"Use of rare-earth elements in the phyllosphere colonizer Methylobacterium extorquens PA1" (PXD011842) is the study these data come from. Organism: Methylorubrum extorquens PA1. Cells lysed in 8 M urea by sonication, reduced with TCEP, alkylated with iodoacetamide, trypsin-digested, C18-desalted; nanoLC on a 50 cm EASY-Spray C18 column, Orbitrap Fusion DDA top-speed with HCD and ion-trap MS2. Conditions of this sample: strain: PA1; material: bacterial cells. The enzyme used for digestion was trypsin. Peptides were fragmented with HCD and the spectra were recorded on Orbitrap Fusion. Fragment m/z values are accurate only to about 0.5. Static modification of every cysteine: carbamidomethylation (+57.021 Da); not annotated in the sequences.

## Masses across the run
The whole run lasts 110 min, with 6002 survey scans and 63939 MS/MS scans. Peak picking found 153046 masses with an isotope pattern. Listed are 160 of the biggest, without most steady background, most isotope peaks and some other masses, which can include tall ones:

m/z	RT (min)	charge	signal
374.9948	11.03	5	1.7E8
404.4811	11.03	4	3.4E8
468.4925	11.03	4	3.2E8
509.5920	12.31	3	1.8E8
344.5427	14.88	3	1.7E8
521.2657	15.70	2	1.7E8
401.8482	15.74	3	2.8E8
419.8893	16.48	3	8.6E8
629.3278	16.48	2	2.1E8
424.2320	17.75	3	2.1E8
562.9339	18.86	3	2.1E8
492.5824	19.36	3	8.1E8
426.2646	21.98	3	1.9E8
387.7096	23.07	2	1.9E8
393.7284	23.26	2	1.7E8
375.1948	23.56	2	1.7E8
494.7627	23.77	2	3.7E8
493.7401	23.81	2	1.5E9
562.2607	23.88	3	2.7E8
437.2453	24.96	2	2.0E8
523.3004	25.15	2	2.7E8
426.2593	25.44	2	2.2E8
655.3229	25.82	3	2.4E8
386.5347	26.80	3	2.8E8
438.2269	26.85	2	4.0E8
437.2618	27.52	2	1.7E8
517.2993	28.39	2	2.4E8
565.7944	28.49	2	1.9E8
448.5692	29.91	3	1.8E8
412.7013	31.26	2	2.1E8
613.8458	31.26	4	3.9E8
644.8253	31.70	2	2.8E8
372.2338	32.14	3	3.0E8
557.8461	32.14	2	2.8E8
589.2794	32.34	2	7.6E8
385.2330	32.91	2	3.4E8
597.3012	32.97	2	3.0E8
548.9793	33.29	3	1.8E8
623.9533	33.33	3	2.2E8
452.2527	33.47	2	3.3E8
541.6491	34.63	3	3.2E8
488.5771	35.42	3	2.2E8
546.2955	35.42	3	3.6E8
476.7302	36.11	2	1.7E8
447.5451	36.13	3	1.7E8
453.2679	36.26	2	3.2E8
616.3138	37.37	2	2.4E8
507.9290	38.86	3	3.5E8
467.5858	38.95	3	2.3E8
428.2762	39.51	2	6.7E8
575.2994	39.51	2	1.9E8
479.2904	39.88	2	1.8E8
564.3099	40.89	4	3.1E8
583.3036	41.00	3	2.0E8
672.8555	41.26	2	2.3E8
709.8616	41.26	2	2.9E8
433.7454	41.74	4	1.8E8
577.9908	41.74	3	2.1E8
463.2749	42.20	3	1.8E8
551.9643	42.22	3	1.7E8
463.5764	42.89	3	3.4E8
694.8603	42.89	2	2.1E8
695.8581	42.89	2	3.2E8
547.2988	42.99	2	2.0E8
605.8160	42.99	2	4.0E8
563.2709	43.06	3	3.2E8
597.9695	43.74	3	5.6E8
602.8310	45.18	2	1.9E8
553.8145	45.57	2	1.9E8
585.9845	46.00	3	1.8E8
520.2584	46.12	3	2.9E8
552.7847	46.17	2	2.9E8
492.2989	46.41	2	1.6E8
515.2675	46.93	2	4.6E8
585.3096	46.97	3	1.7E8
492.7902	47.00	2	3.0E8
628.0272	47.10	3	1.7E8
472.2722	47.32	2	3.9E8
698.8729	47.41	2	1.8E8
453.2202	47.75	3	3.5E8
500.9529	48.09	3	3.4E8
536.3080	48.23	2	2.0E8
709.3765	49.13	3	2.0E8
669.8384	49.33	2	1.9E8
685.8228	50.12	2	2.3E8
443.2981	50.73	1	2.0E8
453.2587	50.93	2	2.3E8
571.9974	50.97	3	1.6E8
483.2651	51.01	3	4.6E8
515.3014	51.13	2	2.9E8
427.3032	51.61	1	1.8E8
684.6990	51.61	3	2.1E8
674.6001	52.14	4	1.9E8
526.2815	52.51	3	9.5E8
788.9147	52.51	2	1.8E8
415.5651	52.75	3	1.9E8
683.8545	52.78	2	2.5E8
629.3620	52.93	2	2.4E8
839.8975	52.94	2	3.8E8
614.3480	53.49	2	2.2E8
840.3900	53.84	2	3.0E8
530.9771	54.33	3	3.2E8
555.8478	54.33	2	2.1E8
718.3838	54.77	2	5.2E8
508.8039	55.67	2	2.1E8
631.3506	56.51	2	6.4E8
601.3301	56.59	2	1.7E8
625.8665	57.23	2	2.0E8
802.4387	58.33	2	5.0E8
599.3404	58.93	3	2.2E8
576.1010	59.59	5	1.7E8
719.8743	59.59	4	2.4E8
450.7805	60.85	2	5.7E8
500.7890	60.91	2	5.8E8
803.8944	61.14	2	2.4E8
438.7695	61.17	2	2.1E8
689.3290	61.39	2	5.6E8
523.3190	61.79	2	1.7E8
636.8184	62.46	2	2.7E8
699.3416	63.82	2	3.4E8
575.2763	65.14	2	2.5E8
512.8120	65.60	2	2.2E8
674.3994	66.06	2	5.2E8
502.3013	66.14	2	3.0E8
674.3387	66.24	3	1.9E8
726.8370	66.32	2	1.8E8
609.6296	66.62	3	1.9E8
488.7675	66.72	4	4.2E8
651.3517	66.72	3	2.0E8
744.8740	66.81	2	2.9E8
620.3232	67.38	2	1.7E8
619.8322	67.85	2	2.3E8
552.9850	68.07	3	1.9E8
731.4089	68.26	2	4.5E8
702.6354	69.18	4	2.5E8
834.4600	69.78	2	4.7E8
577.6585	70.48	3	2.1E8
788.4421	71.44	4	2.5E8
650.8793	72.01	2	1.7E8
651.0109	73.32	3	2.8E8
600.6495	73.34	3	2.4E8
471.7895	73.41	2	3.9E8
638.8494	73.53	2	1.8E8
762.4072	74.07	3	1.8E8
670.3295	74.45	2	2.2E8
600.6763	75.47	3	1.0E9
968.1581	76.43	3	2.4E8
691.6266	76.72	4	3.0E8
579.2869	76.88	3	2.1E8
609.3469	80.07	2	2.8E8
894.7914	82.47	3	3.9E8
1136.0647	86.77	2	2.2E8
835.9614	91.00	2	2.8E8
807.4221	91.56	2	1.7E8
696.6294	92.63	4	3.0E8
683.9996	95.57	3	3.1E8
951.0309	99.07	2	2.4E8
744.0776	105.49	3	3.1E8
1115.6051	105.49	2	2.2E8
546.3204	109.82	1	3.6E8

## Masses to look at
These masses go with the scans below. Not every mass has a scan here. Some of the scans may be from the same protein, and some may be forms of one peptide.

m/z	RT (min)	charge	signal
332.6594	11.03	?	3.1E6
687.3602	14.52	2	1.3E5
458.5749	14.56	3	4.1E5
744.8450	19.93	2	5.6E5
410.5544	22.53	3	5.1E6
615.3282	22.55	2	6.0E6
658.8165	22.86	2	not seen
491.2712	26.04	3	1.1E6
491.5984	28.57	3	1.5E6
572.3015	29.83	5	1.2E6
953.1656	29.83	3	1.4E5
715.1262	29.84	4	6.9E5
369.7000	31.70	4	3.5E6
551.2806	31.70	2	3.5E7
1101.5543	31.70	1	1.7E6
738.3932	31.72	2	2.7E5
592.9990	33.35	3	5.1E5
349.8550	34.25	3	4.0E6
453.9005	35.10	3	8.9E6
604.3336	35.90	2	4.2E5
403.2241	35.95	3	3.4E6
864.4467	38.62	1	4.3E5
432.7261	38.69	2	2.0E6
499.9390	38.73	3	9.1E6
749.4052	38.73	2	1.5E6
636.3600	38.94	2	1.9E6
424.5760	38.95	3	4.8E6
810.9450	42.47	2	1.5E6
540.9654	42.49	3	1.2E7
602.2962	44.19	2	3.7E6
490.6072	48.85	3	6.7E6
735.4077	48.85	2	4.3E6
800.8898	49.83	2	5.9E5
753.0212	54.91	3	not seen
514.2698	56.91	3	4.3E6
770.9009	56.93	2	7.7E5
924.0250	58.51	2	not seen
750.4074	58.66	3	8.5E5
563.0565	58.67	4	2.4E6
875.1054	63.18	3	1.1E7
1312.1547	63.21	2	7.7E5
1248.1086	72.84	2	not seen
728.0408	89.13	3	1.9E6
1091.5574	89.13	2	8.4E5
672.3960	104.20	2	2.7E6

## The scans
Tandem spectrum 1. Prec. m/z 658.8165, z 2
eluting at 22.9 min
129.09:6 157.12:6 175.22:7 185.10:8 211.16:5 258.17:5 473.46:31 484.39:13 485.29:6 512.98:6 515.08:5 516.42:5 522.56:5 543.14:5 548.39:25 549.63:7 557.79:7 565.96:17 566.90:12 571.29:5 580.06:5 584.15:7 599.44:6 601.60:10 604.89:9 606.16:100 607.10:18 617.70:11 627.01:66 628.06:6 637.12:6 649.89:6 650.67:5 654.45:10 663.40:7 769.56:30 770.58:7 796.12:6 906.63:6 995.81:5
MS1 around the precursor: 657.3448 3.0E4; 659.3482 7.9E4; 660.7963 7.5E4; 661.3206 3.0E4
What each peak is: 157.12 is y1-H2O, 175.22 is y1, 211.16 is b2-NH3, 548.39 is y4, 649.89 is precursor-H2O(2+), 654.45 is b6, 663.40 is y5, 769.56 is b7, 770.58 is b7 13C
Proposed sequence: ARTPLDDPEM[Oxidation]R (0.90)
From: Uncharacterized protein (KEC54_22240, A0A1P8QPV4, Methylorubrum extorquens)

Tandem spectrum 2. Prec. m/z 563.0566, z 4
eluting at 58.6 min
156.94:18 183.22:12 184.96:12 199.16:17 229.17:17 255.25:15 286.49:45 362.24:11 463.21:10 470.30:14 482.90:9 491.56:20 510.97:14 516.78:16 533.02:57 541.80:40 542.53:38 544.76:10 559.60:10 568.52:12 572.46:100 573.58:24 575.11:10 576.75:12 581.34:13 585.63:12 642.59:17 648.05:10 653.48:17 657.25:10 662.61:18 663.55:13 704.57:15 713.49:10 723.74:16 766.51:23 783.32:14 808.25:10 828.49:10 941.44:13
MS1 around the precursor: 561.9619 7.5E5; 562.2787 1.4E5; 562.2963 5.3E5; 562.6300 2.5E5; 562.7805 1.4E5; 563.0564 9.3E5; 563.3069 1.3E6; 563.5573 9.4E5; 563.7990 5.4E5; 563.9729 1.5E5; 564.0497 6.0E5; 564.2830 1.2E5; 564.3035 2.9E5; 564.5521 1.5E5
What each peak is: 229.17 is b2-H2O, 362.24 is y4, 491.56 is b9(2+), 541.80 is b10(2+), 572.46 is y6, 573.58 is y6 13C, 581.34 is b11-H2O(2+), 653.48 is b5, 766.51 is b6, 783.32 is b15(2+)
Proposed sequence: MDRIHITGGTPLNGTIPISGAK (0.90)
From: UDP-N-acetylglucosamine 1-carboxyvinyltransferase (murA, A9W480, Methylorubrum extorquens)

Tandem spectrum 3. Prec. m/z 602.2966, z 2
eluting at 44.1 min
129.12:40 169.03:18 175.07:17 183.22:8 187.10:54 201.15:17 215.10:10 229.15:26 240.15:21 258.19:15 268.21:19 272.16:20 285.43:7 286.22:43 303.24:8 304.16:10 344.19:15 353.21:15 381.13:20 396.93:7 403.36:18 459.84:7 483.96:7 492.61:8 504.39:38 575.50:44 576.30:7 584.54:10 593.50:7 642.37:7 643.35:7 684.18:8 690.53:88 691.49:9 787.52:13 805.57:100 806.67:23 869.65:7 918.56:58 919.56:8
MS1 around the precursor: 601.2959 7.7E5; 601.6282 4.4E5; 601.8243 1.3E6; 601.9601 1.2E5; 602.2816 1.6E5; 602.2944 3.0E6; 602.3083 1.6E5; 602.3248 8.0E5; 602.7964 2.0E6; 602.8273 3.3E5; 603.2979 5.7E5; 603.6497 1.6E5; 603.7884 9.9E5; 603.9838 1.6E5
What each peak is: 169.03 is b2-H2O, 175.07 is y1, 187.10 is b2, 258.19 is a3, 268.21 is b3-H2O, 286.22 is b3, 304.16 is y2, 381.13 is b4-H2O, 403.36 is y3, 459.84 is y8(2+), 504.39 is y4, 575.50 is y5, 593.50 is precursor-H2O(2+), 690.53 is y6, 691.49 is y6 13C, 787.52 is y7-H2O, 805.57 is y7, 806.67 is y7 13C, 918.56 is y8, 919.56 is y8 13C
Proposed sequence: EGVLDDATVER (0.99)
From: 4a-hydroxytetrahydrobiopterin dehydratase (BK022_03775, A0A1S1PAU0, Methylorubrum extorquens)

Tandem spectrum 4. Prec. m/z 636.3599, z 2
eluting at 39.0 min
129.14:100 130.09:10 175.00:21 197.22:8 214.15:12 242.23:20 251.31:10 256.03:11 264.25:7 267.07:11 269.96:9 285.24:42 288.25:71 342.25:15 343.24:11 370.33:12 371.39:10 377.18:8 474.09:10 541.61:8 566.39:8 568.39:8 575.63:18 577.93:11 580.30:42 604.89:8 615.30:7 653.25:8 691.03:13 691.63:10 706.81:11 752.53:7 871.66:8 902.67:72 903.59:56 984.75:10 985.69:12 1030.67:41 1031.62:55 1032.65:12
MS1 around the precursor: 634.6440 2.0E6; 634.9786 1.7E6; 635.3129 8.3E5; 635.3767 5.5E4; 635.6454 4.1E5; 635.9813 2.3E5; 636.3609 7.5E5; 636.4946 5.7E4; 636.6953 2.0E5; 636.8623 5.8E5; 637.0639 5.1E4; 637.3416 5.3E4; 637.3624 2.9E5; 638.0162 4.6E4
What each peak is: 175.00 is y1, 214.15 is a2, 242.23 is b2, 288.25 is y2, 342.25 is a4, 370.33 is b4, 566.39 is b6, 575.63 is y5, 580.30 is y11(2+), 902.67 is y8, 984.75 is b10, 1030.67 is y10
Proposed sequence: LKGAPVMATDLR (0.99)
From: UDP-N-acetylglucosamine 1-carboxyvinyltransferase (murA, A9W480, Methylorubrum extorquens)

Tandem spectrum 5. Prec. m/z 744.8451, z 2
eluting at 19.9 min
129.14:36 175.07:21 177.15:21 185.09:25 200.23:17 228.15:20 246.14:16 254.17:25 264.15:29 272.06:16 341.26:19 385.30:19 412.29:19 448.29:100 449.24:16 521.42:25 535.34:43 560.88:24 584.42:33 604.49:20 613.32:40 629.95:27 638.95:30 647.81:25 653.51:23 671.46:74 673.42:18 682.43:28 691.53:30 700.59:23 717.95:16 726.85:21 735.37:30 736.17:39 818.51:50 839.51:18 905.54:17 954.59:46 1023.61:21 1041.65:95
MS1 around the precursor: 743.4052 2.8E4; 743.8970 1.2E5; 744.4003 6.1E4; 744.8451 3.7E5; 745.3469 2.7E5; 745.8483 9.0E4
What each peak is: 177.15 is y2, 200.23 is b2, 246.14 is y3-H2O, 264.15 is y3, 412.29 is b4, 448.29 is y5, 449.24 is y5 13C, 521.42 is b11(2+), 535.34 is y6, 584.42 is b6, 613.32 is b13(2+), 653.51 is b7-H2O, 671.46 is b7, 700.59 is b15(2+), 736.17 is precursor-H2O(2+), 818.51 is y9, 839.51 is b9, 905.54 is y10, 954.59 is b10, 1023.61 is b11-H2O, 1041.65 is b11
Proposed sequence: KAPDTASPADSPSSSA (0.99)
From: OpgC protein (BK022_18640, A0A1S1NXP5, Methylorubrum extorquens)

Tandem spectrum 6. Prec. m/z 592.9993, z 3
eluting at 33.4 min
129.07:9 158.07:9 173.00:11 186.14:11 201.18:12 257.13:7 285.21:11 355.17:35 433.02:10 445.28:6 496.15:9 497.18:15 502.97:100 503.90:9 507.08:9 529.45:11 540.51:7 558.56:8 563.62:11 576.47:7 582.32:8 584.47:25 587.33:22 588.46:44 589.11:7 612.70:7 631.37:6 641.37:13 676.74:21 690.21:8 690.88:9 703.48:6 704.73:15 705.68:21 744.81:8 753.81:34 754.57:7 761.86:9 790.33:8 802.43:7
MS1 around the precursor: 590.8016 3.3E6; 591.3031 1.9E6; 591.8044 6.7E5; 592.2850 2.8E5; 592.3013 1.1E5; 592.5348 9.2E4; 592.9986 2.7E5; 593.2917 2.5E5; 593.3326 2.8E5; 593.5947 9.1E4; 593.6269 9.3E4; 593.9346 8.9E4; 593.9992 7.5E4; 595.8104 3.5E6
What each peak is: 158.07 is y1-NH3, 201.18 is b2, 497.18 is b6, 502.97 is y14(3+), 584.47 is y4, 587.33 is precursor-H2O(3+), 588.46 is b13-H2O(2+), 612.70 is y10(2+), 641.37 is y11(2+), 676.74 is y12(2+), 753.81 is y14(2+)
Proposed sequence: EAAPGAGPLSLTQRPRR (0.99)
From: Delta-aminolevulinic acid dehydratase (hemB, A0AAX3WFN2, Methylorubrum extorquens)

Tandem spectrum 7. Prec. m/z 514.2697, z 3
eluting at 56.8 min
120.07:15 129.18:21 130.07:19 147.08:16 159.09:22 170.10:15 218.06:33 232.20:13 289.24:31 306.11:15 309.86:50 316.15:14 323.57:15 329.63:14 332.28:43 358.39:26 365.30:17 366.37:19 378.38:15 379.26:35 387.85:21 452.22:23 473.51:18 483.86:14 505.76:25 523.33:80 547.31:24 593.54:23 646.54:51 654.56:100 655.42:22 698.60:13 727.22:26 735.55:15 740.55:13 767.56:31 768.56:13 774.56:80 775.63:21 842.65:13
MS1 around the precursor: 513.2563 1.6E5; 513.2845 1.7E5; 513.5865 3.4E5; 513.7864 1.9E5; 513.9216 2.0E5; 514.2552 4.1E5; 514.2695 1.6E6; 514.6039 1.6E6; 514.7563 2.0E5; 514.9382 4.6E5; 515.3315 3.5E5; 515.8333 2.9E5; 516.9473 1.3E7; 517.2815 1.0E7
What each peak is: 120.07 is imm. F, 129.18 is b2, 147.08 is y1, 218.06 is y2, 289.24 is y3, 387.85 is b7(2+), 452.22 is y4, 523.33 is y5, 547.31 is b5, 646.54 is b6, 654.56 is y6, 655.42 is y6 13C, 735.55 is y13(2+), 767.56 is y7, 768.56 is y7 13C, 774.56 is b7, 775.63 is b7 13C
Proposed sequence: AGFRDVQIMAYAAK (0.99)
From: Delta-aminolevulinic acid dehydratase (hemB, A0AAX3WFN2, Methylorubrum extorquens)

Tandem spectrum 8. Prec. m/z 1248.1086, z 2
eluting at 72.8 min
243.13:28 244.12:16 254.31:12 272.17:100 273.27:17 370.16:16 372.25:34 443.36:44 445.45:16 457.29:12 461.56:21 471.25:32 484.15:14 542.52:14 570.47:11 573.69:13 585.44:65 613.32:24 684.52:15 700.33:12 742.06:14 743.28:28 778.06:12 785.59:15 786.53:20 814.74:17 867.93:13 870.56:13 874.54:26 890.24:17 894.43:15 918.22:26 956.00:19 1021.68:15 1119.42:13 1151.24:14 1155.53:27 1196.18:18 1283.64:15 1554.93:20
What each peak is: 243.13 is b2, 254.31 is y2-H2O, 272.17 is y2, 370.16 is y3-NH3, 372.25 is b3, 443.36 is a4, 471.25 is b4, 542.52 is a5, 570.47 is b5, 585.44 is y5, 743.28 is y7, 778.06 is y16(2+), 785.59 is a7, 1021.68 is b9-NH3, 1554.93 is y16
Proposed sequence: IEEVVGWQPGTEGGALEGTPTDPR (0.90)
From: 4a-hydroxytetrahydrobiopterin dehydratase (BK022_03775, A0A1S1PAU0, Methylorubrum extorquens)

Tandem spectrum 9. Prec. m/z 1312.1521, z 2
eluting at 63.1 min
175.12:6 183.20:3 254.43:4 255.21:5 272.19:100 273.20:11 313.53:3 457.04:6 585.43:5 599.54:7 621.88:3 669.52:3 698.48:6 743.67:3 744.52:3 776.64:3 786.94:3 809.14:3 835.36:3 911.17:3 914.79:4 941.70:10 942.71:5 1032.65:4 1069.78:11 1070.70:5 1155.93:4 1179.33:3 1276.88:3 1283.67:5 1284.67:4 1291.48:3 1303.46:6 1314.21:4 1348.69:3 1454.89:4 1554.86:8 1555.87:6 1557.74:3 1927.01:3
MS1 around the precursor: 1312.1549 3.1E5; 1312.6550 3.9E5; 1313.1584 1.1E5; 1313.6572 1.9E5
Against scan 8, the neutral mass is about 128.09 Da heavier. Shared peaks include scan 8's y2, y5, y7 and y16. Shifted by that mass: scan 8's b4 to 599.54 (b5 here), b5 to 698.48 (b6 here).
What each peak is: 175.12 is y1, 254.43 is y2-H2O, 255.21 is y2-NH3, 272.19 is y2, 585.43 is y5, 599.54 is b5, 669.52 is y6-NH3, 698.48 is b6, 743.67 is y7, 941.70 is b8, 942.71 is b8 13C, 1069.78 is b9, 1070.70 is b9 13C, 1303.46 is precursor-H2O(2+), 1554.86 is y16, 1555.87 is y16 13C
Proposed sequence: KIEEVVGWQPGTEGGALEGTPTDPR (0.90)
From: 4a-hydroxytetrahydrobiopterin dehydratase (BK022_03775, A0A1S1PAU0, Methylorubrum extorquens)

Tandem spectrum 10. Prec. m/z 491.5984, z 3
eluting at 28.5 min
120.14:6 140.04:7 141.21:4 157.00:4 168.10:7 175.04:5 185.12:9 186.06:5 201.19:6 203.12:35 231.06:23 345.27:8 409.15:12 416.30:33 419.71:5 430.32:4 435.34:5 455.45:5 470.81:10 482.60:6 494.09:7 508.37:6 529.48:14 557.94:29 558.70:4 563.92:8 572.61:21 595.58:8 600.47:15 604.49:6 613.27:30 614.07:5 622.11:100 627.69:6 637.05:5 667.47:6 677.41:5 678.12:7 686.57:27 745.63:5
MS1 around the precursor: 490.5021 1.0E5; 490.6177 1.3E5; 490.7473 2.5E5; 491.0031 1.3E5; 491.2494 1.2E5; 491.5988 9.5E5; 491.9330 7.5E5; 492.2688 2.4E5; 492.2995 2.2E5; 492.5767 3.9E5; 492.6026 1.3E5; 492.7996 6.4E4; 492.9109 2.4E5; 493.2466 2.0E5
What each peak is: 203.12 is a2, 231.06 is b2, 345.27 is y3, 409.15 is y11-H2O(3+), 416.30 is y4, 494.09 is y9(2+), 529.48 is y5 or b9(2+), 557.94 is y10(2+), 600.47 is y6 or b11(2+), 613.27 is y11-H2O(2+) or y11-NH3(2+), 622.11 is y11(2+), 686.57 is y12(2+)
Proposed sequence: TEQQRTEALAARV (0.99)
From: Cytochrome o ubiquinol oxidase subunit I (cyoB, A0A1S1PAY9, Methylorubrum extorquens)

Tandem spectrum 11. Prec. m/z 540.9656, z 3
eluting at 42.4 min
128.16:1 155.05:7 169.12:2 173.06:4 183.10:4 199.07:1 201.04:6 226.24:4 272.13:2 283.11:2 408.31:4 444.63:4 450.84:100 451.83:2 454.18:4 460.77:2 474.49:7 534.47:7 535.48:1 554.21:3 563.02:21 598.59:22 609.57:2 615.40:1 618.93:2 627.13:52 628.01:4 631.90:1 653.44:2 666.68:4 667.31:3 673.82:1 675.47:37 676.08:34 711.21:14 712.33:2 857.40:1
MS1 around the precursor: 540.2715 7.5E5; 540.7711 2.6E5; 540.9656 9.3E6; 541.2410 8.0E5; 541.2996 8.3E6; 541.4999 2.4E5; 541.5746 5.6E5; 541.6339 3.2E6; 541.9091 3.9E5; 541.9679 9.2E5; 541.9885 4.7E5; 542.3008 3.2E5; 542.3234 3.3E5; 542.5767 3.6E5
Relative to scan 6, the neutral mass is about 156.10 Da lighter. The peaks in common include that scan's b2. Shifted by that mass, divided by the ion's charge: scan 6's y10(2+) to 534.47 (y9(2+) here), y11(2+) to 563.02 (y10(2+) here), y12(2+) to 598.59 (y11(2+) here), y14(3+) to 450.84 (y13(3+) here).
What each peak is: 173.06 is a2, 183.10 is b2-H2O, 201.04 is b2, 450.84 is y13(3+), 534.47 is y9(2+), 554.21 is b7, 563.02 is y10(2+), 598.59 is y11(2+), 627.13 is y12(2+), 675.47 is y13(2+) or b14(2+), 711.21 is y14(2+)
Proposed sequence: EAAPGAGPLSLTQRPR (0.99)
From: Delta-aminolevulinic acid dehydratase (hemB, A0AAX3WFN2, Methylorubrum extorquens)

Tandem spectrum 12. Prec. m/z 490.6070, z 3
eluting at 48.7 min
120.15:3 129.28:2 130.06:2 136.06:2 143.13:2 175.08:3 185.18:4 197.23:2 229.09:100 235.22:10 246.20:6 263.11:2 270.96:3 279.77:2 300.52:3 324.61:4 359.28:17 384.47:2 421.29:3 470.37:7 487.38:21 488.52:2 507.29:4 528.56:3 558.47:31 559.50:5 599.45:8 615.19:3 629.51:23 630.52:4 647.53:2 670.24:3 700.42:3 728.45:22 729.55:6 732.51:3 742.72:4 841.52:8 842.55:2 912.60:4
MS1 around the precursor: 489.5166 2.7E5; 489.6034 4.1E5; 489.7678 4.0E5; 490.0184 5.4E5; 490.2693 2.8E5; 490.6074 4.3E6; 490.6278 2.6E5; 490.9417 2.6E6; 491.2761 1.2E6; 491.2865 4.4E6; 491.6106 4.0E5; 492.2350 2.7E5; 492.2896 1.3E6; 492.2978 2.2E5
What each peak is: 175.08 is y1, 235.22 is y4-H2O(2+), 246.20 is y2, 279.77 is y5(2+), 359.28 is y3, 421.29 is b7(2+), 470.37 is y4-NH3, 487.38 is y4, 488.52 is y4 13C, 558.47 is y5, 559.50 is y5 13C, 599.45 is b5, 629.51 is y6, 630.52 is y6 13C, 728.45 is b6, 729.55 is b6 13C, 841.52 is b7, 842.55 is b7 13C, 912.60 is b8
Proposed sequence: LREEAELAAQLAR (0.99)
From: Uncharacterized protein (KEC54_22240, A0A1P8QPV4, Methylorubrum extorquens)

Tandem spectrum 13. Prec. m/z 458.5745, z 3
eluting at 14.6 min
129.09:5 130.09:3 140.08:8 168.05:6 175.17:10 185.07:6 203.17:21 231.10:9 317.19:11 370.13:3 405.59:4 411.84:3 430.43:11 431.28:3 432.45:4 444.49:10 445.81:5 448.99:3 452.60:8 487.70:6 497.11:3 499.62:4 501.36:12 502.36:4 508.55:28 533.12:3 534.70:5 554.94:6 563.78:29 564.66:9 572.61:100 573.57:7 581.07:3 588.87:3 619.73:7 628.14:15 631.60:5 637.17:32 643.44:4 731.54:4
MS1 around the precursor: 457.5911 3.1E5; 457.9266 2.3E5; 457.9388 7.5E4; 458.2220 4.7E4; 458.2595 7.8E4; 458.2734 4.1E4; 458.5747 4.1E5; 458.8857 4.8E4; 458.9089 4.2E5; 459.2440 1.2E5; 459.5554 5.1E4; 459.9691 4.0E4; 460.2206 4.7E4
Compared with scan 10, this peptide measures about 99.07 Da lighter. Shared peaks include scan 10's b2. Moved by the same mass, divided by the ion's charge: that scan's y4 to 317.19 (y3 here), y9(2+) to 444.49 (y8(2+) here), y10(2+) to 508.55 (y9(2+) here), y11(2+) to 572.61 (y10(2+) here), y12(2+) to 637.17 (y11(2+) here).
What each peak is: 175.17 is y1, 203.17 is a2, 231.10 is b2, 317.19 is y3, 430.43 is y4, 431.28 is y4 13C, 444.49 is y8(2+), 452.60 is precursor-H2O(3+), 501.36 is y5, 502.36 is y5 13C, 508.55 is y9(2+), 572.61 is y10(2+), 637.17 is y11(2+), 643.44 is b5, 731.54 is y7
Proposed sequence: TEQQRTEALAAR (0.99)
From: Cytochrome o ubiquinol oxidase subunit I (cyoB, A0A1S1PAY9, Methylorubrum extorquens)

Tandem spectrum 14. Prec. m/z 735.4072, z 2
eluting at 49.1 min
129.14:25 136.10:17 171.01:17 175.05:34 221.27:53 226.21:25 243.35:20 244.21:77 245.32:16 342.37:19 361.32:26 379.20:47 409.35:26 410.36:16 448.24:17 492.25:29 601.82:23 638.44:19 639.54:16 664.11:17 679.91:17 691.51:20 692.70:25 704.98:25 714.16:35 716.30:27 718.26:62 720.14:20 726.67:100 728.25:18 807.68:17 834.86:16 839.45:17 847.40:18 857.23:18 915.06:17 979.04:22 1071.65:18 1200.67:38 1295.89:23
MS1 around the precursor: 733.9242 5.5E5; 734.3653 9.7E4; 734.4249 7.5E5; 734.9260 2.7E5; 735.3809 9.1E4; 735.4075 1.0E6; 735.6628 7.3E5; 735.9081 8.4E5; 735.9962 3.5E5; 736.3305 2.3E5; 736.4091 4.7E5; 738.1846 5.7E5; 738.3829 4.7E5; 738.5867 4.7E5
What each peak is: 175.05 is y1, 342.37 is y3-NH3, 726.67 is precursor-H2O(2+), 728.25 is b6, 1071.65 is y10, 1200.67 is y11, 1295.89 is b12
Proposed sequence: LREEAELAAQLAR (0.90)
From: Uncharacterized protein (KEC54_22240, A0A1P8QPV4, Methylorubrum extorquens)

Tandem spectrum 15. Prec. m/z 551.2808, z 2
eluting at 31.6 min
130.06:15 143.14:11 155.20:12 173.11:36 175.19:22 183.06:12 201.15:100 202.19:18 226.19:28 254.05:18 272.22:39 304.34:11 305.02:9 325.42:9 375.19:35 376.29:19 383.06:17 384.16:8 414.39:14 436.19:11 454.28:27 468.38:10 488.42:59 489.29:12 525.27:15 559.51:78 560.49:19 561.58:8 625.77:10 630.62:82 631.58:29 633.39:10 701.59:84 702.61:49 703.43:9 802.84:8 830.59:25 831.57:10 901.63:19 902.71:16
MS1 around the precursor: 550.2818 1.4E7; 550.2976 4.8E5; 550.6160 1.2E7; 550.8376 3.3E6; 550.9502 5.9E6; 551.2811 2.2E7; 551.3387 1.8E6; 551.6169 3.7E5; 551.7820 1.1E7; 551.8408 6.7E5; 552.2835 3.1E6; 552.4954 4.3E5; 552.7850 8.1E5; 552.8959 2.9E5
What each peak is: 173.11 is a2, 175.19 is y1, 183.06 is b2-H2O, 201.15 is b2, 254.05 is b3-H2O, 272.22 is b3, 304.34 is y2, 375.19 is y3, 454.28 is b5-H2O, 488.42 is y4, 489.29 is y4 13C, 525.27 is b6-H2O, 559.51 is y5, 560.49 is y5 13C, 630.62 is y6, 631.58 is y6 13C, 701.59 is y7, 702.61 is y7 13C, 830.59 is y8, 831.57 is y8 13C, 901.63 is y9
Proposed sequence: EAAEAAALAER (0.99)
From: Uncharacterized protein (KEC54_22240, A0A1P8QPV4, Methylorubrum extorquens)

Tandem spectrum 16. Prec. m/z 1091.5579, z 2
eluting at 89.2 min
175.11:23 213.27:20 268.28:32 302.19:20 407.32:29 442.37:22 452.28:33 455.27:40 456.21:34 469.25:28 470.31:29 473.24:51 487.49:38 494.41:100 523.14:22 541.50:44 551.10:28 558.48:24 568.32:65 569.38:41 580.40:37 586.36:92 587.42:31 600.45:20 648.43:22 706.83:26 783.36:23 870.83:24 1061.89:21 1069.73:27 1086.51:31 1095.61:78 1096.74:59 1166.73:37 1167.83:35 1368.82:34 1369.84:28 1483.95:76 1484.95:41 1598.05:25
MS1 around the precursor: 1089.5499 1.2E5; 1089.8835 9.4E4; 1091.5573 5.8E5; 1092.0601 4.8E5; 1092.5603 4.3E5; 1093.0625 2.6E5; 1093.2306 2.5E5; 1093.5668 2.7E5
What each peak is: 175.11 is y1, 268.28 is b3-H2O, 407.32 is y3, 469.25 is b5-H2O, 470.31 is b5-NH3, 487.49 is b5, 494.41 is y4, 558.48 is a6, 568.32 is b6-H2O, 586.36 is b6, 587.42 is b6 13C, 1069.73 is b11-H2O, 1095.61 is y9, 1096.74 is y9 13C, 1166.73 is y10, 1368.82 is y12, 1369.84 is y12 13C, 1483.95 is y13, 1484.95 is y13 13C
Proposed sequence: LTASNVIDTTAPYELVSTMR (0.99)
From: UDP-N-acetylglucosamine 1-carboxyvinyltransferase (murA, A9W480, Methylorubrum extorquens)

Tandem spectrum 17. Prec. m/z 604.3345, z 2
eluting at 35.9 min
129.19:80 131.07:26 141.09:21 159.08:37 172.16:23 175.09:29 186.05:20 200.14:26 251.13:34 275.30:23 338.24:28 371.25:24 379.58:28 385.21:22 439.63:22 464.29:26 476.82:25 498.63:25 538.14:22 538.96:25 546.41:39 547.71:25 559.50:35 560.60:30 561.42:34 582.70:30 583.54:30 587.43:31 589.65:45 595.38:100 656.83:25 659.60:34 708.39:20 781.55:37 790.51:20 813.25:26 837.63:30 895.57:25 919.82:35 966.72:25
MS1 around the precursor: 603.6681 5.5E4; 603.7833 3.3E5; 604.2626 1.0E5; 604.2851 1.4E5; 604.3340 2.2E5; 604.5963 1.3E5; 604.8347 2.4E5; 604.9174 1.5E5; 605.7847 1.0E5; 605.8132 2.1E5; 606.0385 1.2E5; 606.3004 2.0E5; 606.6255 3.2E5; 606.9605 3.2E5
What each peak is: 159.08 is imm. W, 175.09 is y1, 371.25 is b3, 538.96 is y8-H2O(2+), 708.39 is y5, 837.63 is y6, 966.72 is y7
Proposed sequence: LKEELPHWR (0.99)
From: 4a-hydroxytetrahydrobiopterin dehydratase (BK022_03775, A0A1S1PAU0, Methylorubrum extorquens)

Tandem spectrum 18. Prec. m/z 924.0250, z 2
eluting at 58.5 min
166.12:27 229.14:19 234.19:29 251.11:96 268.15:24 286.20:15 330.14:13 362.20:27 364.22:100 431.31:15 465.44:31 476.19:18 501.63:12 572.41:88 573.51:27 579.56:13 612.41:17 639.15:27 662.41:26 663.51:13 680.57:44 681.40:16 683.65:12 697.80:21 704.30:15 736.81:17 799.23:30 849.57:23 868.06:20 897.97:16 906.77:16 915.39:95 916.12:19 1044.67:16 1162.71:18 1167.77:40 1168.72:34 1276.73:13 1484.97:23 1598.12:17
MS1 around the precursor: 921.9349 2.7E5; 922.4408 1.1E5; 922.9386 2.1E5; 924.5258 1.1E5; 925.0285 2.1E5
Against scan 2, the neutral mass is about 402.16 Da lighter. The peaks in common include that scan's y4 and y6. Moved by the same mass: that scan's b5 to 251.11 (b2 here), b6 to 364.22 (b3 here).
What each peak is: 251.11 is b2, 362.20 is y4, 364.22 is b3, 465.44 is b4, 572.41 is y6, 573.51 is y6 13C, 579.56 is b6, 662.41 is b7-H2O, 663.51 is b7-H2O 13C, 680.57 is b7, 681.40 is b7 13C, 799.23 is y17(2+), 915.39 is precursor-H2O(2+), 1044.67 is b11-NH3, 1162.71 is b12, 1167.77 is y12, 1168.72 is y12 13C
Proposed sequence: IHITGGTPLNGTIPISGAK (0.99)
From: UDP-N-acetylglucosamine 1-carboxyvinyltransferase (murA, A9W480, Methylorubrum extorquens)

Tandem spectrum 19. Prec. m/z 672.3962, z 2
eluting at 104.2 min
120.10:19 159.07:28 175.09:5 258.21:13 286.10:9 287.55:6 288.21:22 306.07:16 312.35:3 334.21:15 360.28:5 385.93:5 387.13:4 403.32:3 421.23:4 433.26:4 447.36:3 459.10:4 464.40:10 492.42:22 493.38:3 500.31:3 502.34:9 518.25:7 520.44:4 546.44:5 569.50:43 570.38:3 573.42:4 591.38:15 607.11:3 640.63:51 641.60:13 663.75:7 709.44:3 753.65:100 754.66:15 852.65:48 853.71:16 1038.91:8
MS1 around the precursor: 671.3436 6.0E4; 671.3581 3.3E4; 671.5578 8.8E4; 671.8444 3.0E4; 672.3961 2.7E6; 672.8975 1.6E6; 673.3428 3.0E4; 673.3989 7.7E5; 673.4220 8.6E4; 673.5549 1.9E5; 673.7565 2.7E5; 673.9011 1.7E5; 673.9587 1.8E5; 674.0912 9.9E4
What each peak is: 120.10 is imm. F, 175.09 is y1, 288.21 is b3-H2O, 306.07 is b3, 464.40 is a4, 492.42 is b4, 493.38 is b4 13C, 569.50 is y5, 570.38 is y5 13C, 573.42 is b5-H2O, 591.38 is b5, 640.63 is y6, 641.60 is y6 13C, 753.65 is y7, 754.66 is y7 13C, 852.65 is y8, 853.71 is y8 13C, 1038.91 is y9
Proposed sequence: ASFWVIAPLLAR (0.99)
From: UDP-N-acetylglucosamine 1-carboxyvinyltransferase (murA, A9W480, Methylorubrum extorquens)

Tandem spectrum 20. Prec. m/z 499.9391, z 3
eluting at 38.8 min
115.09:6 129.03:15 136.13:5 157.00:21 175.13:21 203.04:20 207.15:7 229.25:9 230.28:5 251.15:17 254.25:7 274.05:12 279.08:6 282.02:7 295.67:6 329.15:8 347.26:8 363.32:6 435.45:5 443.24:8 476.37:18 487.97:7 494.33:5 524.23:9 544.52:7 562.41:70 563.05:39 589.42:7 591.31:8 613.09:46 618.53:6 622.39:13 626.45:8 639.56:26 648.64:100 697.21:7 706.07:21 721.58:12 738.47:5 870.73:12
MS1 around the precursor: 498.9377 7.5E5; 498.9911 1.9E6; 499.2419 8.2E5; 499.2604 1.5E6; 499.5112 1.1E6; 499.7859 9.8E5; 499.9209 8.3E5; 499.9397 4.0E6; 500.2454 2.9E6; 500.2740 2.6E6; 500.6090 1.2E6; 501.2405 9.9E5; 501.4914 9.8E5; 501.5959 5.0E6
What each peak is: 157.00 is y1-H2O, 175.13 is y1, 203.04 is b2, 229.25 is y2-NH3, 274.05 is b3, 329.15 is y3-H2O, 347.26 is y3, 363.32 is b7(2+), 476.37 is y4, 562.41 is y10(2+), 589.42 is y5, 613.09 is y11(2+), 639.56 is y12-H2O(2+), 648.64 is y12(2+), 706.07 is y13(2+), 870.73 is y8
Proposed sequence: SDATPRPLAIETAR (0.99)
From: Delta-aminolevulinic acid dehydratase (hemB, A0AAX3WFN2, Methylorubrum extorquens)

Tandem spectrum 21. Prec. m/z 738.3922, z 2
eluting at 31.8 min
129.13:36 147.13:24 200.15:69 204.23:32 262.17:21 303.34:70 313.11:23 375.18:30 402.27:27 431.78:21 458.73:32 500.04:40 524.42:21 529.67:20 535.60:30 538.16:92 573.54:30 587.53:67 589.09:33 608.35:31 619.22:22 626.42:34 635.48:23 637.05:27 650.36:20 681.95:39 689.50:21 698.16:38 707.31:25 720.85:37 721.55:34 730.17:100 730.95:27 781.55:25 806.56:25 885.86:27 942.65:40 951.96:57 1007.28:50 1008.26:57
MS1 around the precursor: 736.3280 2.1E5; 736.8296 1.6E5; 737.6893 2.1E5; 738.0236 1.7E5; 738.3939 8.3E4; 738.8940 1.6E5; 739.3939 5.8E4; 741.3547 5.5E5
What each peak is: 129.13 is y1-H2O, 147.13 is y1, 204.23 is y2, 303.34 is y3, 402.27 is y4, 535.60 is b5, 587.53 is b11(2+), 637.05 is b12(2+), 681.95 is y13(2+), 806.56 is b8
Proposed sequence: ILGNHGVDHMVVGK (0.99)
From: UDP-N-acetylglucosamine 1-carboxyvinyltransferase (murA, A9W480, Methylorubrum extorquens)

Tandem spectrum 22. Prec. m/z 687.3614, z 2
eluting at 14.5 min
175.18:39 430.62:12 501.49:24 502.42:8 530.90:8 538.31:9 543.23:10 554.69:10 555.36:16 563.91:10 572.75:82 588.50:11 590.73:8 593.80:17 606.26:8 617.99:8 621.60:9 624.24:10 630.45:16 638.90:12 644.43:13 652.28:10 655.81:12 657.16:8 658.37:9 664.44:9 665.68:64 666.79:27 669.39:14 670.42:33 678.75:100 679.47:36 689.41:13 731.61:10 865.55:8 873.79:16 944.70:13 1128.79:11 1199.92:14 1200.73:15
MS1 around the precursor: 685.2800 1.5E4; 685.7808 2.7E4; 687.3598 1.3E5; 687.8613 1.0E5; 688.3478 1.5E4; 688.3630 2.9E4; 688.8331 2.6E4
Same neutral mass as scan 13, in a different charge state and at about the same time. Shared peaks include scan 13's y1, y4, y5, y7 and y10(2+).
What each peak is: 175.18 is y1, 430.62 is y4, 501.49 is y5, 502.42 is y5 13C, 572.75 is y10(2+), 630.45 is y6, 678.75 is precursor-H2O(2+), 731.61 is y7, 873.79 is b7, 944.70 is b8, 1128.79 is b10, 1199.92 is b11
Proposed sequence: TEQQRTEALAAR (0.99)
From: Cytochrome o ubiquinol oxidase subunit I (cyoB, A0A1S1PAY9, Methylorubrum extorquens)

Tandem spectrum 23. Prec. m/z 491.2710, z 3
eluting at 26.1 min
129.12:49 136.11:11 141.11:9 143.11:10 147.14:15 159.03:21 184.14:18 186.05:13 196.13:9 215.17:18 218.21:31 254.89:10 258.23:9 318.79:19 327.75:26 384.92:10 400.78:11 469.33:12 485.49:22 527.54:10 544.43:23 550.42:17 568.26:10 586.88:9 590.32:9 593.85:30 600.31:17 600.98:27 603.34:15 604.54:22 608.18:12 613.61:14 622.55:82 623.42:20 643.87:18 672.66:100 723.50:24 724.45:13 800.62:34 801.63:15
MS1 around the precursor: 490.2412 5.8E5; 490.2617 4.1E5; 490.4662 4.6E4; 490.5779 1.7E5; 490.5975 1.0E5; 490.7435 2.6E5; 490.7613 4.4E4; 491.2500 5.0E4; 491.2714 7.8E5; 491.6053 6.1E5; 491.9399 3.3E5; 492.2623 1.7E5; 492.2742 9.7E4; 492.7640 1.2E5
What each peak is: 129.12 is a1, 485.49 is precursor-H2O(3+), 544.43 is b4, 672.66 is y5, 800.62 is y6 or b7
Proposed sequence: [Carbamyl]-LARCGAQIERVR (0.45)
From: UDP-N-acetylglucosamine 1-carboxyvinyltransferase (murA, A9W480, Methylorubrum extorquens), if the peptide is right

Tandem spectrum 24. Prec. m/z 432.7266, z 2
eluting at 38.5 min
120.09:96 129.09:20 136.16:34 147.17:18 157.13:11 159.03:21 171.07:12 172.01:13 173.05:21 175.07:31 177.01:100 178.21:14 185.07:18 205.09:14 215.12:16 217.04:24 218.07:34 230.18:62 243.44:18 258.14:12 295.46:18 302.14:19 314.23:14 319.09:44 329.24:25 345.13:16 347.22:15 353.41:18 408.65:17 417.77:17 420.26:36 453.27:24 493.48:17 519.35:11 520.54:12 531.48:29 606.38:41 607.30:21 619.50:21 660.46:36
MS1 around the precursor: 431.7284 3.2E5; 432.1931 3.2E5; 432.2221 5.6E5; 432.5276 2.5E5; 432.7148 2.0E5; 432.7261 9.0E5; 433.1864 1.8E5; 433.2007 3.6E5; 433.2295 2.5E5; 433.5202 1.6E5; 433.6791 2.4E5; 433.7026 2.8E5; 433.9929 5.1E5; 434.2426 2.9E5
What each peak is: 120.09 is imm. F, 129.09 is y1-H2O, 147.17 is y1, 177.01 is a2, 205.09 is b2, 218.07 is y2, 329.24 is y3-H2O, 347.22 is y3, 531.48 is y5, 660.46 is y6
Proposed sequence: GFEALEAK (0.90)
From: UDP-N-acetylglucosamine 1-carboxyvinyltransferase (murA, A9W480, Methylorubrum extorquens)

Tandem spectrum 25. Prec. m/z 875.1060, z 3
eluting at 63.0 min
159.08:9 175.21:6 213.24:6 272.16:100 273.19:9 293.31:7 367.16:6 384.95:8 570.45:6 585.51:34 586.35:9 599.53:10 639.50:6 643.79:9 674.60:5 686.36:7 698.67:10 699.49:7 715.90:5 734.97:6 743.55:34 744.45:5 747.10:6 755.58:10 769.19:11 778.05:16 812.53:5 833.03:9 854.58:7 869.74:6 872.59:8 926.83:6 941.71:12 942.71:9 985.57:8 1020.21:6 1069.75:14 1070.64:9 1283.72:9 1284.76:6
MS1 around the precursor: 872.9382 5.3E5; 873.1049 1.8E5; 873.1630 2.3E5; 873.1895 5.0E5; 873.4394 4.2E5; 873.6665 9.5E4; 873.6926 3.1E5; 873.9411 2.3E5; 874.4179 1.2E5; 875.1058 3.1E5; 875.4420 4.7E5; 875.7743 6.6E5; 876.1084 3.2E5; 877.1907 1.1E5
The same neutral mass as scan 9, at another charge and at about the same time. Shared peaks include scan 9's b5, b6, b8, b9, y1, y2, y5 and y7.
What each peak is: 159.08 is imm. W, 175.21 is y1, 272.16 is y2, 293.31 is y5(2+), 585.51 is y5, 586.35 is y5 13C, 599.53 is b5, 698.67 is b6, 743.55 is y7, 744.45 is y7 13C, 747.10 is b14-H2O(2+), 755.58 is b7, 769.19 is y16-H2O(2+), 778.05 is y16(2+), 833.03 is y17-H2O(2+), 854.58 is y8-H2O, 872.59 is y8, 941.71 is b8, 942.71 is b8 13C, 985.57 is y9, 1020.21 is b20(2+), 1069.75 is b9, 1070.64 is b9 13C
Proposed sequence: KIEEVVGWQPGTEGGALEGTPTDPR (0.99)
From: 4a-hydroxytetrahydrobiopterin dehydratase (BK022_03775, A0A1S1PAU0, Methylorubrum extorquens)

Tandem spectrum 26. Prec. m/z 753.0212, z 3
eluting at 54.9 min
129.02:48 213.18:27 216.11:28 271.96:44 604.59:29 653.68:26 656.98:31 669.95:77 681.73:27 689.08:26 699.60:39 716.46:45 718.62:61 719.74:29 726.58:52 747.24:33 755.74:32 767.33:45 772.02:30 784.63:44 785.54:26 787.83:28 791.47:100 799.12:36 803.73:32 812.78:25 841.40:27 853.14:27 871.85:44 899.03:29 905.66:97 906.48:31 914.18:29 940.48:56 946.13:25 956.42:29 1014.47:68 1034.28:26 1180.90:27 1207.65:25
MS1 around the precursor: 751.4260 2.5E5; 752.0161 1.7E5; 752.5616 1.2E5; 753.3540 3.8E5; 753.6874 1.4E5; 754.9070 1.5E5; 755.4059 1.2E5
What each peak is: -
Proposed sequence: unknown

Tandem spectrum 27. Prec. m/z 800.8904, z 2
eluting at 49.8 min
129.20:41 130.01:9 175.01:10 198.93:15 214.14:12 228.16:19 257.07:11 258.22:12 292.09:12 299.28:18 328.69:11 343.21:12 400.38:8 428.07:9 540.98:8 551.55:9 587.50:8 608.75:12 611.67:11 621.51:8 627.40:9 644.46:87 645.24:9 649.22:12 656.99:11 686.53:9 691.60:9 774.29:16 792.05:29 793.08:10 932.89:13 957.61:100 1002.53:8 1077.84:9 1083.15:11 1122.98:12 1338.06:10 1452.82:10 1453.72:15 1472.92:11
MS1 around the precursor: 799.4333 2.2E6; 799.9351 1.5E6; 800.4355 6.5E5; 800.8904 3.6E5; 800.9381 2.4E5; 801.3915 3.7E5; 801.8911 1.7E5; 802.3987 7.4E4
What each peak is: 175.01 is y1, 214.14 is y2-H2O, 343.21 is y3-H2O, 627.40 is y5-NH3, 644.46 is y5, 792.05 is precursor-H2O(2+), 957.61 is b9
Proposed sequence: EALRDVTGDPWEGR (0.60)
From: Cytochrome o ubiquinol oxidase subunit I (cyoB, A0A1S1PAY9, Methylorubrum extorquens), if the peptide is right

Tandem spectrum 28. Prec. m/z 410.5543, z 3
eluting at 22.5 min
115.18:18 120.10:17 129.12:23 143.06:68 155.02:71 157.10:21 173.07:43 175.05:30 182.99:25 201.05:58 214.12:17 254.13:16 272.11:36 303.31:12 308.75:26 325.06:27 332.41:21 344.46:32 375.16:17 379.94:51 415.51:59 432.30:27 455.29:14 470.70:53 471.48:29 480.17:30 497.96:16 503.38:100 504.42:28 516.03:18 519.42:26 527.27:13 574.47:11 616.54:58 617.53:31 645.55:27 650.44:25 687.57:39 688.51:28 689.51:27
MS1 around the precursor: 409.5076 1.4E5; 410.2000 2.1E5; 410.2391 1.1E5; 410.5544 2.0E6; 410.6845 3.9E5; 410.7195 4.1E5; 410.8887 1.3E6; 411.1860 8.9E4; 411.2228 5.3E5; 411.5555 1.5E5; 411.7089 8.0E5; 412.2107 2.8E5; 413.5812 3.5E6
Relative to scan 15, the neutral mass is about 128.09 Da heavier. Recurring here: scan 15's b2. Moved by the same mass: that scan's y1 to 303.31 (y2 here), y2 to 432.30 (y3 here), y3 to 503.38 (y4 here), y4 to 616.54 (y5 here), y5 to 687.57 (y6 here).
What each peak is: 129.12 is y1-H2O, 173.07 is a2, 201.05 is b2, 254.13 is b3-H2O, 272.11 is b3 or b6(2+), 303.31 is y2, 308.75 is y5(2+), 344.46 is y6(2+), 379.94 is y7(2+), 415.51 is y8(2+), 432.30 is y3, 480.17 is y9(2+), 503.38 is y4, 504.42 is y4 13C, 616.54 is y5, 617.53 is y5 13C, 687.57 is y6
Proposed sequence: EAAEAAALAERK (0.99)
From: Uncharacterized protein (KEC54_22240, A0A1P8QPV4, Methylorubrum extorquens)

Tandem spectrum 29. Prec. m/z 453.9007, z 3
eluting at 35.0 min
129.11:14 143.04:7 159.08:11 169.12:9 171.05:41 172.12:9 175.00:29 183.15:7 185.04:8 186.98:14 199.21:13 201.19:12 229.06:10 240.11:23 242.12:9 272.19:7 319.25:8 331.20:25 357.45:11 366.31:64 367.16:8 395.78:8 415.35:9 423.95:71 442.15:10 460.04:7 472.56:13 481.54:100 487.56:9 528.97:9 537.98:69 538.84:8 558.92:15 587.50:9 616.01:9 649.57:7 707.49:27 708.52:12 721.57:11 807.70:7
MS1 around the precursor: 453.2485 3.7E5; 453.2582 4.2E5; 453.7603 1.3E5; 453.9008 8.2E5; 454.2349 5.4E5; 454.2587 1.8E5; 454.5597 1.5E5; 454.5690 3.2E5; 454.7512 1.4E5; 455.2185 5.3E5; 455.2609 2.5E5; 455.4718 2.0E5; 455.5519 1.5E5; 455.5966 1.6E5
Compared with scan 3, the neutral mass is about 156.10 Da heavier. Recurring here: that scan's b2 and y1. Moved by the same mass, divided by the ion's charge: that scan's y2 to 460.04 (y3 here), y8(2+) to 537.98 (y9(2+) here).
What each peak is: 159.08 is a2, 175.00 is y1, 186.98 is b2, 331.20 is y2, 366.31 is y6(2+), 423.95 is y7(2+), 460.04 is y3, 481.54 is y8(2+), 537.98 is y9(2+), 587.50 is y10(2+), 616.01 is y11(2+)
Proposed sequence: EGVLDDATVERR (0.99)
From: 4a-hydroxytetrahydrobiopterin dehydratase (BK022_03775, A0A1S1PAU0, Methylorubrum extorquens)

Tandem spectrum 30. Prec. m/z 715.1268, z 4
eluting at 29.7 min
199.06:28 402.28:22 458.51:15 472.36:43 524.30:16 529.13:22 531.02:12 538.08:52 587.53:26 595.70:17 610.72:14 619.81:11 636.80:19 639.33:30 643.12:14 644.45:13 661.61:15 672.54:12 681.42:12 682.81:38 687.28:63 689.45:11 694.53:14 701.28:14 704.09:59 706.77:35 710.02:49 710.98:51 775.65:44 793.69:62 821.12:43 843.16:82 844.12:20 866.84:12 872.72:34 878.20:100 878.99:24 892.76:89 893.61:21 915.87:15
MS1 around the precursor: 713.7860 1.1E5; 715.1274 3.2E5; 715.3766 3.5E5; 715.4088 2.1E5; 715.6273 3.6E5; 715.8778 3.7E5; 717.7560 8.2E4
What each peak is: 199.06 is a2, 472.36 is b9(2+), 538.08 is b10(2+), 587.53 is b11(2+), 595.70 is y17(3+), 636.80 is b12(2+), 639.33 is y18(3+), 661.61 is y6, 701.28 is y13(2+), 710.98 is precursor-H2O(4+), 793.69 is y15(2+), 821.12 is y23(3+), 843.16 is y16(2+), 878.20 is y25(3+), 892.76 is y17(2+)
Proposed sequence: ILGNHGVDHMVVGKRPGQTAETGQTVR (0.90)
From: UDP-N-acetylglucosamine 1-carboxyvinyltransferase (murA, A9W480, Methylorubrum extorquens)

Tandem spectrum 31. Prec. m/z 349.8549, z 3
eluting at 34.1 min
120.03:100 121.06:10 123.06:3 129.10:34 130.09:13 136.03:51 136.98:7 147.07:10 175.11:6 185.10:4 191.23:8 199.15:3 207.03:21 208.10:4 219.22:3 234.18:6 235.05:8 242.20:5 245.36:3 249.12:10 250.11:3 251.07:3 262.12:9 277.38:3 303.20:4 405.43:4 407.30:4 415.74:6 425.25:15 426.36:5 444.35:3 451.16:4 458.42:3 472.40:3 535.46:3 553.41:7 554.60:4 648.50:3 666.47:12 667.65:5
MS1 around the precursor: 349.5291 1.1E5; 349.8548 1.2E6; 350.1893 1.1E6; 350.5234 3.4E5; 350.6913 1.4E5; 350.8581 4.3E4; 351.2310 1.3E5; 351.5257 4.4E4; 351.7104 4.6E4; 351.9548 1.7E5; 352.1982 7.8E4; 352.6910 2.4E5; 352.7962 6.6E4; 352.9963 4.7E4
What each peak is: 120.03 is imm. F, 129.10 is y1-H2O, 136.03 is imm. Y, 147.07 is y1, 191.23 is a2, 219.22 is b2, 262.12 is y2, 425.25 is y3, 426.36 is y3 13C, 553.41 is y4, 666.47 is y5, 667.65 is y5 13C
Proposed sequence: FAYIKYDK (0.99)
From: 4a-hydroxytetrahydrobiopterin dehydratase (BK022_03775, A0A1S1PAU0, Methylorubrum extorquens)

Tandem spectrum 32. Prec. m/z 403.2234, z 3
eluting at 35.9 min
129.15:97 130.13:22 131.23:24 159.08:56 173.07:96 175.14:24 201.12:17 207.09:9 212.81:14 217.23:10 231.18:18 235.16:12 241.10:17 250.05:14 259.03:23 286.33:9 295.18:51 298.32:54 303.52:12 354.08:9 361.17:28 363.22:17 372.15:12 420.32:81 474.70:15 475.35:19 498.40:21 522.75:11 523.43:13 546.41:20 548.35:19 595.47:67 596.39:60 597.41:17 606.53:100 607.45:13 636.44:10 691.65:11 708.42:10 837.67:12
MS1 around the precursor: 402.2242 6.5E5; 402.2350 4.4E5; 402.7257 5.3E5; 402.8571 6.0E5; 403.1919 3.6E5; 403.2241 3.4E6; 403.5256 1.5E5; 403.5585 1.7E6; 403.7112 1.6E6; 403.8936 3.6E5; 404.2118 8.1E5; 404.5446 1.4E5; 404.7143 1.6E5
Same neutral mass as scan 17, at another charge and at about the same time. Recurring here: that scan's y1, y5 and y6.
What each peak is: 159.08 is imm. W, 175.14 is y1, 298.32 is y4(2+), 361.17 is y2, 498.40 is y3, 595.47 is y4, 708.42 is y5, 837.67 is y6
Proposed sequence: LKEELPHWR (0.98)
From: 4a-hydroxytetrahydrobiopterin dehydratase (BK022_03775, A0A1S1PAU0, Methylorubrum extorquens)

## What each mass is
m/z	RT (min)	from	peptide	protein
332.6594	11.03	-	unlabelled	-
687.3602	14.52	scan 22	TEQQRTEALAAR	cyoB
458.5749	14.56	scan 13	TEQQRTEALAAR	cyoB
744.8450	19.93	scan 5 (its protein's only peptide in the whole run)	KAPDTASPADSPSSSA	OpgC protein (A0A1S1NXP5) (rests on one peptide)
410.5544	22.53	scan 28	EAAEAAALAERK	Uncharacterized protein (A0A1P8QPV4)
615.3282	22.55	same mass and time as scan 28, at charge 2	EAAEAAALAERK	Uncharacterized protein (A0A1P8QPV4)
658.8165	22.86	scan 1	ARTPLDDPEM[Oxidation]R	Uncharacterized protein (A0A1P8QPV4)
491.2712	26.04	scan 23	[Carbamyl]-LARCGAQIERVR (only a guess)	murA, if the peptide is right
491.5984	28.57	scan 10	TEQQRTEALAARV	cyoB
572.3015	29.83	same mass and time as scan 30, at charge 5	ILGNHGVDHMVVGKRPGQTAETGQTVR	murA
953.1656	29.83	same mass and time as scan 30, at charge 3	ILGNHGVDHMVVGKRPGQTAETGQTVR	murA
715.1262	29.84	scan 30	ILGNHGVDHMVVGKRPGQTAETGQTVR	murA
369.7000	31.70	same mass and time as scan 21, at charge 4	ILGNHGVDHMVVGK	murA
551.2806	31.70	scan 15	EAAEAAALAER	Uncharacterized protein (A0A1P8QPV4)
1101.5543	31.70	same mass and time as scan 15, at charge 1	EAAEAAALAER	Uncharacterized protein (A0A1P8QPV4)
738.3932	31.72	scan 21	ILGNHGVDHMVVGK	murA
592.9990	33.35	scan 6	EAAPGAGPLSLTQRPRR	hemB
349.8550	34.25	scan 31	FAYIKYDK	4a-hydroxytetrahydrobiopterin dehydratase (A0A1S1PAU0)
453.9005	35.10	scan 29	EGVLDDATVERR	4a-hydroxytetrahydrobiopterin dehydratase (A0A1S1PAU0)
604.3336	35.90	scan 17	LKEELPHWR	4a-hydroxytetrahydrobiopterin dehydratase (A0A1S1PAU0)
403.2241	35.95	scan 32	LKEELPHWR	4a-hydroxytetrahydrobiopterin dehydratase (A0A1S1PAU0)
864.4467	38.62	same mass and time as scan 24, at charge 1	GFEALEAK	murA
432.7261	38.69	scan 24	GFEALEAK	murA
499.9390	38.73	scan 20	SDATPRPLAIETAR	hemB
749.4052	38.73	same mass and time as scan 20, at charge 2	SDATPRPLAIETAR	hemB
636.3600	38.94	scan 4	LKGAPVMATDLR	murA
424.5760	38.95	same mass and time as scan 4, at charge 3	LKGAPVMATDLR	murA
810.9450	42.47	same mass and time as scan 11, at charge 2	EAAPGAGPLSLTQRPR	hemB
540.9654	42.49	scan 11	EAAPGAGPLSLTQRPR	hemB
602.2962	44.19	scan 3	EGVLDDATVER	4a-hydroxytetrahydrobiopterin dehydratase (A0A1S1PAU0)
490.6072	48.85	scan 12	LREEAELAAQLAR	Uncharacterized protein (A0A1P8QPV4)
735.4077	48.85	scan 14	LREEAELAAQLAR	Uncharacterized protein (A0A1P8QPV4)
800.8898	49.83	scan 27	EALRDVTGDPWEGR (uncertain)	cyoB, if the peptide is right
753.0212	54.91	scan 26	unlabelled	-
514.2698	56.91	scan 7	AGFRDVQIMAYAAK	hemB
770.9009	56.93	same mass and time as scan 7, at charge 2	AGFRDVQIMAYAAK	hemB
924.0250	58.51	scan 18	IHITGGTPLNGTIPISGAK	murA
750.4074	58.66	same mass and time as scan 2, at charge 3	MDRIHITGGTPLNGTIPISGAK	murA
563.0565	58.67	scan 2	MDRIHITGGTPLNGTIPISGAK	murA
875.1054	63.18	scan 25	KIEEVVGWQPGTEGGALEGTPTDPR	4a-hydroxytetrahydrobiopterin dehydratase (A0A1S1PAU0)
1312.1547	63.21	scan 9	KIEEVVGWQPGTEGGALEGTPTDPR	4a-hydroxytetrahydrobiopterin dehydratase (A0A1S1PAU0)
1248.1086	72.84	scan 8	IEEVVGWQPGTEGGALEGTPTDPR	4a-hydroxytetrahydrobiopterin dehydratase (A0A1S1PAU0)
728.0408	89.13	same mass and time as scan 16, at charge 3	LTASNVIDTTAPYELVSTMR	murA
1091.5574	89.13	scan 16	LTASNVIDTTAPYELVSTMR	murA
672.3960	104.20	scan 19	ASFWVIAPLLAR	murA

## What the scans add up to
- Scans 1, 12, 14, 15 and 28: 4 peptides of Uncharacterized protein (KEC54_22240, A0A1P8QPV4, Methylorubrum extorquens). These scans cover residues 29-39 and 76-100 of its 126 residues.
- Scans 2, 4, 16, 18, 19, 21, 24 and 30: 8 peptides of UDP-N-acetylglucosamine 1-carboxyvinyltransferase (murA, A9W480, Methylorubrum extorquens). These scans cover residues 1-22, 56-114, 371-382 and 409-416 of its 429 residues. Scan 23 may belong here too.
- Scans 3, 8, 9, 17, 25, 29, 31 and 32: 6 peptides of 4a-hydroxytetrahydrobiopterin dehydratase (BK022_03775, A0A1S1PAU0, Methylorubrum extorquens). These scans cover residues 6-26 and 93-125 of its 125 residues.
- Scans 6, 7, 11 and 20: 4 peptides of Delta-aminolevulinic acid dehydratase (hemB, A0AAX3WFN2, Methylorubrum extorquens). These scans cover residues 2-32 and 206-219 of its 351 residues.
- Scans 10, 13 and 22: 2 peptides of Cytochrome o ubiquinol oxidase subunit I (cyoB, A0A1S1PAY9, Methylorubrum extorquens). These scans cover residues 655-667 of its 667 residues. Scan 27 may belong here too.